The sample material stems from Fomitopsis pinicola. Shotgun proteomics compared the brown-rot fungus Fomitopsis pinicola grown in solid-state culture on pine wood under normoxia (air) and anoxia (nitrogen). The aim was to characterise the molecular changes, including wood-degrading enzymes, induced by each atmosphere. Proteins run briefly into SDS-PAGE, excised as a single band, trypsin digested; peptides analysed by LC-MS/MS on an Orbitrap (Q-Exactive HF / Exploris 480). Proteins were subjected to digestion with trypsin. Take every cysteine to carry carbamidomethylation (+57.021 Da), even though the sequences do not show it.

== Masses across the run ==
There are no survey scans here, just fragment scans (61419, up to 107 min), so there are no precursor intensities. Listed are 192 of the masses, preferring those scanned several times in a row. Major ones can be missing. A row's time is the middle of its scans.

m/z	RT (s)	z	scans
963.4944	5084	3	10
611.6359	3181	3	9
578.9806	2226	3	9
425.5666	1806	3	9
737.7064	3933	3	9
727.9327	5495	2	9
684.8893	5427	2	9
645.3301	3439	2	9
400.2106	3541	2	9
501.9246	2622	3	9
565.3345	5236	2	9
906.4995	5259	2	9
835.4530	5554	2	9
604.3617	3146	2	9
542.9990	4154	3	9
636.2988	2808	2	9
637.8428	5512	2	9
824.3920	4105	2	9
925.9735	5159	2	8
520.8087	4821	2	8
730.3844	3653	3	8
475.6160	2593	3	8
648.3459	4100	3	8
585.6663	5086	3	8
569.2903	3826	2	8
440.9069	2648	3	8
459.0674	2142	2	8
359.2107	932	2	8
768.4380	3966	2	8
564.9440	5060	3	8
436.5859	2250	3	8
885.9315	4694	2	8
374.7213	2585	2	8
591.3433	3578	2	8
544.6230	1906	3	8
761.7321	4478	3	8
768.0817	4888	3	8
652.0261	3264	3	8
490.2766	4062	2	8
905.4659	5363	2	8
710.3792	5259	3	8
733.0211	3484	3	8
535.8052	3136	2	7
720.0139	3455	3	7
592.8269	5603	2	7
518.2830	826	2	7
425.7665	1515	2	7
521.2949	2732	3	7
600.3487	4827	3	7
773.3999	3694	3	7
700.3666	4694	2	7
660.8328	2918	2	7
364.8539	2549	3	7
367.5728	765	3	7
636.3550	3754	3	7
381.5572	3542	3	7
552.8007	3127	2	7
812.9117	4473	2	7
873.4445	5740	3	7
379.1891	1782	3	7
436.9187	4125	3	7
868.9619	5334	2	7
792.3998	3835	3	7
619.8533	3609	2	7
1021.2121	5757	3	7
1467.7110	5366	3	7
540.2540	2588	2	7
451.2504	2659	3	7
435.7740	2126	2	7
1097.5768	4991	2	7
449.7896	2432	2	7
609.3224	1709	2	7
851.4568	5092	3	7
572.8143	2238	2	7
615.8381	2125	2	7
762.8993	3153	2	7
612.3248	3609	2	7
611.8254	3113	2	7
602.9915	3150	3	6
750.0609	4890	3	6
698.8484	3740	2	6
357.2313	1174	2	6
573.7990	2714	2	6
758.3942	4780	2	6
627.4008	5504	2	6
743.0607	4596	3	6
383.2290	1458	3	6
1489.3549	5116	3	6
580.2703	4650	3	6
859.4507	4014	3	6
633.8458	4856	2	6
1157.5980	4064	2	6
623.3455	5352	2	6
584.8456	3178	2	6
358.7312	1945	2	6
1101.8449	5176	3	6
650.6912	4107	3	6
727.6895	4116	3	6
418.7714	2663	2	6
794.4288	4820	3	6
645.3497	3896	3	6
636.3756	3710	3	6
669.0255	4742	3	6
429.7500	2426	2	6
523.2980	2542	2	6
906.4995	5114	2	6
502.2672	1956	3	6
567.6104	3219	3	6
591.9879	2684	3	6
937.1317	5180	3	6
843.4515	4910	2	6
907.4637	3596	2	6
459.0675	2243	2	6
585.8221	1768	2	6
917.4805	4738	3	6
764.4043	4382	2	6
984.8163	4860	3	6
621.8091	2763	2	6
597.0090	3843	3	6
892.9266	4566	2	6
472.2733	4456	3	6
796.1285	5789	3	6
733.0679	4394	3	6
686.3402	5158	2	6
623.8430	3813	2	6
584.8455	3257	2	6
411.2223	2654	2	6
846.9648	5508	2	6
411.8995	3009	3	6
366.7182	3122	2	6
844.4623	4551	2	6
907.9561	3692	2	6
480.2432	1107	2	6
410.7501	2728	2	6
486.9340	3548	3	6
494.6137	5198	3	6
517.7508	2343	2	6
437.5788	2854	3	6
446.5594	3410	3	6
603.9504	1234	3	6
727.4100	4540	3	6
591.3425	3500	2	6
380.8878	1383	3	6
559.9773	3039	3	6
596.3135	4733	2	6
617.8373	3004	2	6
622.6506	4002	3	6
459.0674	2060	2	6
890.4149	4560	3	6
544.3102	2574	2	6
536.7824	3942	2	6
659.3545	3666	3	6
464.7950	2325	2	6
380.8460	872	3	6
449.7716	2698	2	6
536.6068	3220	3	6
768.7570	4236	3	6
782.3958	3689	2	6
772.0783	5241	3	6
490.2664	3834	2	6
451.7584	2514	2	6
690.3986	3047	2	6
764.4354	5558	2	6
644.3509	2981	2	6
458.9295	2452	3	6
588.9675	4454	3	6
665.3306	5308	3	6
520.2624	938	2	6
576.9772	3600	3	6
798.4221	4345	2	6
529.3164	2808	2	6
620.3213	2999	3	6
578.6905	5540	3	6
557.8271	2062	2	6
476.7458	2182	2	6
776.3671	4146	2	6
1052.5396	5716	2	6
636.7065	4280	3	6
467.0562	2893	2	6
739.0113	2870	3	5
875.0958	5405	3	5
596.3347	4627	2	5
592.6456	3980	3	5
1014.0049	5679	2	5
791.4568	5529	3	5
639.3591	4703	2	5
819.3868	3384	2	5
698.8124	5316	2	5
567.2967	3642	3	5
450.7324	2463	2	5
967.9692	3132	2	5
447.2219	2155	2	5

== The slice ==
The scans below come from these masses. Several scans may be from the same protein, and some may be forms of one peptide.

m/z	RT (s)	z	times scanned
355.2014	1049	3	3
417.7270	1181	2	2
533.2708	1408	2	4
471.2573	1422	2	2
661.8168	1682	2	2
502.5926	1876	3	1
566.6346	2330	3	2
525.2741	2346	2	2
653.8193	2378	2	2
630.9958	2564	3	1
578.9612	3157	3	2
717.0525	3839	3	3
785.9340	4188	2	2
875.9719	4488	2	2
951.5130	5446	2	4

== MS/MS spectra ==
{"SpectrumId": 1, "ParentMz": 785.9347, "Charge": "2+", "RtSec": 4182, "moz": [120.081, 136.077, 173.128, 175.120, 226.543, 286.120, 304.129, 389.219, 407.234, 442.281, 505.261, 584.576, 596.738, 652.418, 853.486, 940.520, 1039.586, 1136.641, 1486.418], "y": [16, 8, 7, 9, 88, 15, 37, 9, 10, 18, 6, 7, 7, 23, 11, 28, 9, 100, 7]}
Call: FSSLPVSSNPIPLGR
Assignment confidence: 0.99
Peak assignments:
120.081: Imm-F
175.120: y1
304.129: b3-H2O
442.281: y4
652.418: y6
853.486: y8
940.520: y9
1039.586: y10
1136.641: y11

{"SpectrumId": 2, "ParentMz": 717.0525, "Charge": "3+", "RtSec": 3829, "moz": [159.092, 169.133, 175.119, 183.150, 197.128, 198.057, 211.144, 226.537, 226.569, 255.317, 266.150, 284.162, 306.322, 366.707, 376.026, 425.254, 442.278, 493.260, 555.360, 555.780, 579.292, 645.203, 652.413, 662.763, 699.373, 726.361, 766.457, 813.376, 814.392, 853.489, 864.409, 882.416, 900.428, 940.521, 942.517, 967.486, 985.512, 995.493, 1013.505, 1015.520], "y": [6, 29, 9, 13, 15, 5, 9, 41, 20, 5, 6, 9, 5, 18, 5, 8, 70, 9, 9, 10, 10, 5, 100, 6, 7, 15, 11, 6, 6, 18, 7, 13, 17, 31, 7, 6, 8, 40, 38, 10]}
Against scan 1, the neutral mass is about 578.28 Da heavier. The peaks in common include that scan's y1, y4, y6, y8 and y9.
Call: LAEQHFSSLPVSSNPIPLGR
Assignment confidence: 0.99
Peak assignments:
169.133: internal PV-CO
175.119: y1
183.150: internal LP-CO
197.128: internal PV
211.144: internal LP
266.150: internal PVS-H2O
284.162: internal PVS
425.254: y4-NH3
442.278: y4
555.360: y5
555.780: b10++
579.292: b5
652.413: y6
726.361: b6
766.457: y7
813.376: b7
853.489: y8
882.416: b8-H2O
900.428: b8
940.521: y9
985.512: a9
995.493: b9-H2O
1013.505: b9

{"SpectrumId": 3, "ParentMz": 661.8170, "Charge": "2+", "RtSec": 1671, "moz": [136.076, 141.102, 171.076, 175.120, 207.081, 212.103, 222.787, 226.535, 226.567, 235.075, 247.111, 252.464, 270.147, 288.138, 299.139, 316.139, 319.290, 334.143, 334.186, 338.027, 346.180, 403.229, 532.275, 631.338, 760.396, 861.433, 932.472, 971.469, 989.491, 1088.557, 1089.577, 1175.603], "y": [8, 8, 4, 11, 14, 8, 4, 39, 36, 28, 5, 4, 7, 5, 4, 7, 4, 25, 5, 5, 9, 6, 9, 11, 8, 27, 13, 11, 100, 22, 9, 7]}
Call: M[+15.9949]SVGATEVEVER
Assignment confidence: 0.99
Peak assignments:
171.076: b2-CH4SO
175.120: y1
207.081: a2
235.075: b2
270.147: b3-CH4SO
316.139: b3-H2O
334.143: b3
403.229: y3
532.275: y4
631.338: y5
760.396: y6
861.433: y7
932.472: y8
971.469: y9-H2O
989.491: y9
1088.557: y10
1175.603: y11

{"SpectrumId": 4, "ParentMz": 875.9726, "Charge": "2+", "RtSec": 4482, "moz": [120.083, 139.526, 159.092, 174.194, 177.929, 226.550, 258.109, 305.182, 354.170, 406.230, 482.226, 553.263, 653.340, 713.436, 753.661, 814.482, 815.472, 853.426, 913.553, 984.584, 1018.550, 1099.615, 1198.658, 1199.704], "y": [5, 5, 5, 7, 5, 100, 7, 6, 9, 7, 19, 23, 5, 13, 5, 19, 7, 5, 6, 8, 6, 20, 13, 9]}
Call: [-17.0265]-QLEQAVDAVTPAEIKR
Assignment confidence: 0.99
Peak assignments:
258.109: internal EQ
354.170: b3
482.226: b4
553.263: b5
713.436: y6
814.482: y7
913.553: y8
984.584: y9
1099.615: y10

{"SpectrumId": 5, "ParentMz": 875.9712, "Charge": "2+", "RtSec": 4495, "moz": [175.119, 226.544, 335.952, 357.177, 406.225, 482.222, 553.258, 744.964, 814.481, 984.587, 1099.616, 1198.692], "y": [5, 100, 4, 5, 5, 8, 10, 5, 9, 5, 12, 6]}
Same precursor as scan 4 and at about the same time. The peaks in common include that scan's b4, b5, y7, y9 and y10.
Call: [-17.0265]-QLEQAVDAVTPAEIKR
Assignment confidence: 0.90
Peak assignments:
175.119: y1
357.177: internal AVDA
482.222: b4
553.258: b5
814.481: y7
984.587: y9
1099.616: y10
1198.692: y11

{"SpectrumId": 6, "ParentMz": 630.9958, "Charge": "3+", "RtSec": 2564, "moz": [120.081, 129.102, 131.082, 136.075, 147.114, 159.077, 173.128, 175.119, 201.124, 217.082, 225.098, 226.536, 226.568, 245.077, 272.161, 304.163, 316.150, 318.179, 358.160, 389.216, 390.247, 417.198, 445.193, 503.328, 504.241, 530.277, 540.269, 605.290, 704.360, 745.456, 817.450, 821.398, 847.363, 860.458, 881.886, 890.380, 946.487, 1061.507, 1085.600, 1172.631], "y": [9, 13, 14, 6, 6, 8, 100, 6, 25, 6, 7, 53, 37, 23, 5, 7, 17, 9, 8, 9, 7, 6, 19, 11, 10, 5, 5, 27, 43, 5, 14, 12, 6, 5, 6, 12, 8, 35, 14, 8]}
Call: SAIFYHSPDQLEISKR
Assignment confidence: 0.90
Peak assignments:
120.081: Imm-F
131.082: a2
136.075: Imm-Y
159.077: b2
175.119: y1
272.161: b3
390.247: y3
503.328: y4
745.456: y6
1085.600: y9
1172.631: y10

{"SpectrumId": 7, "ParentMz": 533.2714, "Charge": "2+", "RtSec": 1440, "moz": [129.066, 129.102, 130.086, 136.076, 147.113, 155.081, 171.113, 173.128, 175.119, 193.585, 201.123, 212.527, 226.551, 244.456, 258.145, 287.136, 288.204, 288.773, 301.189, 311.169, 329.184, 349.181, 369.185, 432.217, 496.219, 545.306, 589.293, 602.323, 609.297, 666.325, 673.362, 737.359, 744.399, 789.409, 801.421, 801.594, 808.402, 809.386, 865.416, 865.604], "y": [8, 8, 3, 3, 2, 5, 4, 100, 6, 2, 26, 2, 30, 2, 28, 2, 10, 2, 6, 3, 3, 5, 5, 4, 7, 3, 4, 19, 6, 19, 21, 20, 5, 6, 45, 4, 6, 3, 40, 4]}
Call: SLGAAGLM[+15.9949]SSR
Assignment confidence: 0.99
Peak assignments:
129.066: internal GA
171.113: internal LG
173.128: a2
175.119: y1
201.123: b2
258.145: b3
301.189: a4
311.169: b4-H2O
329.184: b4
349.181: y3
369.185: y7++
496.219: y4
545.306: y5-CH4SO
602.323: y6-CH4SO
609.297: y5
666.325: y6
673.362: y7-CH4SO
737.359: y7
744.399: y8-CH4SO
801.421: y9-CH4SO
808.402: y8
865.416: y9

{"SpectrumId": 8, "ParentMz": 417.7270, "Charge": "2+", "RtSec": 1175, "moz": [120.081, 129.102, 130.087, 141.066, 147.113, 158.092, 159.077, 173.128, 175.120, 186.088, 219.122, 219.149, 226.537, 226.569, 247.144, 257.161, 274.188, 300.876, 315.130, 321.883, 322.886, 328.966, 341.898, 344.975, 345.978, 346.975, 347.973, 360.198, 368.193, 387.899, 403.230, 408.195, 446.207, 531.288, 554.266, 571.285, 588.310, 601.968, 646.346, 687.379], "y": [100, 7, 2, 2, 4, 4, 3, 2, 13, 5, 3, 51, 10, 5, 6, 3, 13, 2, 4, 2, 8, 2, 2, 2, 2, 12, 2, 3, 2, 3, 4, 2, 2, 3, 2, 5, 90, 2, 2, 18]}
Call: FVGQEVR
Assignment confidence: 0.99
Peak assignments:
120.081: Imm-F
158.092: y1-NH3
175.120: y1
186.088: internal GQ
219.149: a2
247.144: b2
257.161: y2-NH3
274.188: y2
315.130: internal GQE
403.230: y3
531.288: y4
571.285: y5-NH3
588.310: y5
687.379: y6

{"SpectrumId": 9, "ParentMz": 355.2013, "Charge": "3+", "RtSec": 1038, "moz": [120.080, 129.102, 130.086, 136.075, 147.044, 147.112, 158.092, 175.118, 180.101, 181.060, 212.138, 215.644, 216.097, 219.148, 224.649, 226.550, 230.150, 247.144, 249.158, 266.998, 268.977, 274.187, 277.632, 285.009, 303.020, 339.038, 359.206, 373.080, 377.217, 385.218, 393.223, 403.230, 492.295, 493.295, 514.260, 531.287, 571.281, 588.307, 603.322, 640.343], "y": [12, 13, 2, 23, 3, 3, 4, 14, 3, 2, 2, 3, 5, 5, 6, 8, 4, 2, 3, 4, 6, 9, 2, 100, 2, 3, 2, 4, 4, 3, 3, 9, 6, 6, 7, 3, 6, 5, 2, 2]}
Relative to scan 8, the neutral mass is about 229.14 Da heavier. Recurring here: that scan's y1, y2, y3, y4 and y5.
Call: TKFVGQEVR
Assignment confidence: 0.99
Peak assignments:
120.080: Imm-F
158.092: y1-NH3
175.118: y1
212.138: b2-H2O
230.150: b2
274.187: y2
359.206: b3-H2O
377.217: b3
385.218: y3-H2O
403.230: y3
514.260: y4-NH3
531.287: y4
571.281: y5-NH3
588.307: y5

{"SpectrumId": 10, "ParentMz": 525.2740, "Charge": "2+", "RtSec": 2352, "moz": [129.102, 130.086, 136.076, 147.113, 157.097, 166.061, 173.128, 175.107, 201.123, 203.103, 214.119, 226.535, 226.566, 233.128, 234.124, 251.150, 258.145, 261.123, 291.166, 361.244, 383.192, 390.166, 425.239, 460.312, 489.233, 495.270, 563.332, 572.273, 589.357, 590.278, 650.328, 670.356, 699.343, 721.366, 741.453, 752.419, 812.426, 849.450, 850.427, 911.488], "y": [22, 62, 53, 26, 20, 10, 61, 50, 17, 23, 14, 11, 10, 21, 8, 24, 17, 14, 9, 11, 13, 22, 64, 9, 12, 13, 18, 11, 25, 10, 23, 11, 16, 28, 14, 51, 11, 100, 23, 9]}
Against scan 7, this peptide measures about 15.99 Da lighter. Recurring here: scan 7's b2 and b3. Shifted by that mass: that scan's y6 to 650.328, y7 to 721.366.
Call: SLGAAGLMSSR
Assignment confidence: 0.90
Peak assignments:
173.128: a2
201.123: b2
258.145: b3
650.328: y6
721.366: y7
Looks chimeric with: LHVNVVVIGHVDSGK (3+), giving y1 147.113, b2 251.150, y3 291.166, b5 563.332, y7 699.343, y8 812.426

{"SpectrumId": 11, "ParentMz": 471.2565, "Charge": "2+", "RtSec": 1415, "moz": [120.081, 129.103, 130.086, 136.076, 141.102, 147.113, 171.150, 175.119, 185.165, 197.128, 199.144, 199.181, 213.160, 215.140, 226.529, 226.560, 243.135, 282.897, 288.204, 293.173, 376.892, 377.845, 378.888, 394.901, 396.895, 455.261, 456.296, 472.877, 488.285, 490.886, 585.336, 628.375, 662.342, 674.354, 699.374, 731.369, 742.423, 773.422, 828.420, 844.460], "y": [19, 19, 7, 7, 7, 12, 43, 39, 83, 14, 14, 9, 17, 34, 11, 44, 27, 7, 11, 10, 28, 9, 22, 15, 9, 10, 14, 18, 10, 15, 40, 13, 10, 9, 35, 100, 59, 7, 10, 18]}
Call: LENPAIER
Assignment confidence: 0.99
Peak assignments:
175.119: y1
215.140: a2
243.135: b2
293.173: y5++
488.285: y4
585.336: y5
699.374: y6
828.420: y7

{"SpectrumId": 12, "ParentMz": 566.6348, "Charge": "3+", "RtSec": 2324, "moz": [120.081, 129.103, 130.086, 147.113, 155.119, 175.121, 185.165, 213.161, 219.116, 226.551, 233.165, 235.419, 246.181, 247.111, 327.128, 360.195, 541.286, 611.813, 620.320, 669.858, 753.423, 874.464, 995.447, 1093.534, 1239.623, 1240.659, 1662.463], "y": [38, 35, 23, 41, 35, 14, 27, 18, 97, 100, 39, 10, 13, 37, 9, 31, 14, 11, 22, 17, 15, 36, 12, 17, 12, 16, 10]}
Call: M[+15.9949]VLVGTGGVDHQELVK
Assignment confidence: 0.90
Peak assignments:
129.103: y1-H2O
130.086: y1-NH3
147.113: y1
185.165: internal VL-CO
213.161: internal VL
219.116: a2
246.181: y2
247.111: b2
360.195: b3
541.286: y10++
611.813: y12-NH3++
620.320: y12++
669.858: y13++
753.423: y6
1239.623: y12

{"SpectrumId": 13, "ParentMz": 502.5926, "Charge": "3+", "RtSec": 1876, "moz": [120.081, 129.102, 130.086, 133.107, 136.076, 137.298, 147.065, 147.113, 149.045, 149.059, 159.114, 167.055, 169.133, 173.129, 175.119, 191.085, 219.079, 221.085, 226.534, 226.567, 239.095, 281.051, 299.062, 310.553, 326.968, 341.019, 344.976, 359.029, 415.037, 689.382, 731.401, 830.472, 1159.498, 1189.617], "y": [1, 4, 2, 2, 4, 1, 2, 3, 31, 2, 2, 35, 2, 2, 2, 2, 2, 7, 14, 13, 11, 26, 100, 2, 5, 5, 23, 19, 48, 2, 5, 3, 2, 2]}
Call: MSVGATEVEVERAK
Assignment confidence: 0.90
Peak assignments:
129.102: y1-H2O
130.086: y1-NH3
147.113: y1
191.085: a2
219.079: b2
731.401: y6
830.472: y7

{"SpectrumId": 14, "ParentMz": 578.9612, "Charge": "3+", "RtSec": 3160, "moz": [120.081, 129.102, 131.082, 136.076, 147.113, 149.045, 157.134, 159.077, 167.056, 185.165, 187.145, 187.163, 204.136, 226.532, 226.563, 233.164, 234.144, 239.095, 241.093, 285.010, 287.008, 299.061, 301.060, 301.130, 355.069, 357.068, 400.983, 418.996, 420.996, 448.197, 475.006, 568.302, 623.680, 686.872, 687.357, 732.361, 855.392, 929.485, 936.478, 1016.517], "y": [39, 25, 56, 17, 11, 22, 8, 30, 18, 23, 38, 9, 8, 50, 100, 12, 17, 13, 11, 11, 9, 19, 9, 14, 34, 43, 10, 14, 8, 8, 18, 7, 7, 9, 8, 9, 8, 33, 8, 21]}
Against scan 6, the neutral mass is about 156.10 Da lighter. The peaks in common include that scan's b2. Moved by the same mass: that scan's y3 to 234.144 (y2 here), y9 to 929.485 (y8 here), y10 to 1016.517 (y9 here).
Call: SAIFYHSPDQLEISK
Assignment confidence: 0.90
Peak assignments:
120.081: Imm-F
129.102: y1-H2O
131.082: a2
136.076: Imm-Y
147.113: y1
159.077: b2
234.144: y2
448.197: internal FYH
732.361: y12++
929.485: y8
1016.517: y9

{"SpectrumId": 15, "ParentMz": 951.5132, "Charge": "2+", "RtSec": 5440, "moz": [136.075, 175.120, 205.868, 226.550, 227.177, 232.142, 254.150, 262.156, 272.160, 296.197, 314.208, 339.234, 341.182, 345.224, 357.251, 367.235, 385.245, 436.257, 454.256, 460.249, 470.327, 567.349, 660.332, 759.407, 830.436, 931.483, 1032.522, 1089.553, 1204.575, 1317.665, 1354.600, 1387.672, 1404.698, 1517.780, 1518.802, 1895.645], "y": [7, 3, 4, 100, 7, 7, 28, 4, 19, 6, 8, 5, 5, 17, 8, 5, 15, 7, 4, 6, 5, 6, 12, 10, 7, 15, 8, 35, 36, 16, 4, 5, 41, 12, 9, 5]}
Call: ASLLLSLDGTTAVAEDIGR
Assignment confidence: 0.99
Peak assignments:
175.120: y1
227.177: internal LL
232.142: y2
254.150: b3-H2O
272.160: b3
296.197: internal SLL-H2O
314.208: internal SLL
345.224: y3
357.251: a4
367.235: b4-H2O
385.245: b4
460.249: y4
567.349: b6-H2O
660.332: y6
759.407: y7
830.436: y8
931.483: y9
1032.522: y10
1089.553: y11
1204.575: y12
1317.665: y13
1387.672: y14-NH3
1404.698: y14
1517.780: y15

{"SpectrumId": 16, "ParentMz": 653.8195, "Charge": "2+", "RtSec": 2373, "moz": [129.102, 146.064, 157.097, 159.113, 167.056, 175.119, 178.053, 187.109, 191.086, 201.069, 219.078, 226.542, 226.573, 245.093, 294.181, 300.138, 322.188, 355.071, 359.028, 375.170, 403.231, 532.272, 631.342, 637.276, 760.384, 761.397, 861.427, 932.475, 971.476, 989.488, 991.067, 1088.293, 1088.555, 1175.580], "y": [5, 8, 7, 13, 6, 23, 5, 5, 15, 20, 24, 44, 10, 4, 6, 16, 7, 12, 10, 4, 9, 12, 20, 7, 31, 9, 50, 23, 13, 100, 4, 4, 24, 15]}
Compared with scan 3, this peptide measures about 16.00 Da lighter. Recurring here: scan 3's y4, y5, y6, y7, y8, y9, y10 and y11. Shifted by that mass: scan 3's b2 to 219.078.
Call: MSVGATEVEVER
Assignment confidence: 0.99
Peak assignments:
129.102: internal VG-CO
157.097: internal VG
159.113: internal SV-CO
175.119: y1
187.109: internal SV
191.086: a2
201.069: b2-H2O
219.078: b2
300.138: b3-H2O
375.170: b4
403.231: y3
532.272: y4
631.342: y5
760.384: y6
861.427: y7
932.475: y8
971.476: y9-H2O
989.488: y9
1088.555: y10
1175.580: y11

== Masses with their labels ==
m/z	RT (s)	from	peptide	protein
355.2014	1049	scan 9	TKFVGQEVR	mitochondrial processing peptidase (S8E5F8)
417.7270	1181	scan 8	FVGQEVR	mitochondrial processing peptidase (S8E5F8)
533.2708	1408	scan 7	SLGAAGLM[+15.9949]SSR	mitochondrial processing peptidase (S8E5F8)
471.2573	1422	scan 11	LENPAIER	mitochondrial processing peptidase (S8E5F8)
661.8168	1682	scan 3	M[+15.9949]SVGATEVEVER	mitochondrial processing peptidase (S8E5F8)
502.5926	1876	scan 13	MSVGATEVEVERAK	mitochondrial processing peptidase (S8E5F8)
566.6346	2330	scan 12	M[+15.9949]VLVGTGGVDHQELVK	mitochondrial processing peptidase (S8E5F8)
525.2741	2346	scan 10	SLGAAGLMSSR	mitochondrial processing peptidase (S8E5F8)
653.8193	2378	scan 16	MSVGATEVEVER	mitochondrial processing peptidase (S8E5F8)
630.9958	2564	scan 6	SAIFYHSPDQLEISKR	peptide-methionine (S)-S-oxide reductase (S8FNS7)
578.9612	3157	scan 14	SAIFYHSPDQLEISK	peptide-methionine (S)-S-oxide reductase (S8FNS7)
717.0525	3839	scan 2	LAEQHFSSLPVSSNPIPLGR	mitochondrial processing peptidase (S8E5F8)
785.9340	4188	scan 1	FSSLPVSSNPIPLGR	mitochondrial processing peptidase (S8E5F8)
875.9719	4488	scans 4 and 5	[-17.0265]-QLEQAVDAVTPAEIKR	mitochondrial processing peptidase (S8E5F8)
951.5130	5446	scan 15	ASLLLSLDGTTAVAEDIGR	mitochondrial processing peptidase (S8E5F8)

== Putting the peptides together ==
- Scans 1, 2, 3, 4, 5, 7, 8, 9, 10, 11, 12, 13, 15 and 16: 11 peptides of mitochondrial processing peptidase (FOMPIDRAFT_1023870, S8E5F8, Fomitopsis schrenkii). These scans cover residues 147-154, 220-255, 261-269, 310-320, 373-386, 391-409 and 422-437 of its 474 residues.
- Scans 6 and 14: 2 peptides of peptide-methionine (S)-S-oxide reductase (FOMPIDRAFT_1023978, S8FNS7, Fomitopsis schrenkii). These scans cover residues 108-123 of its 177 residues.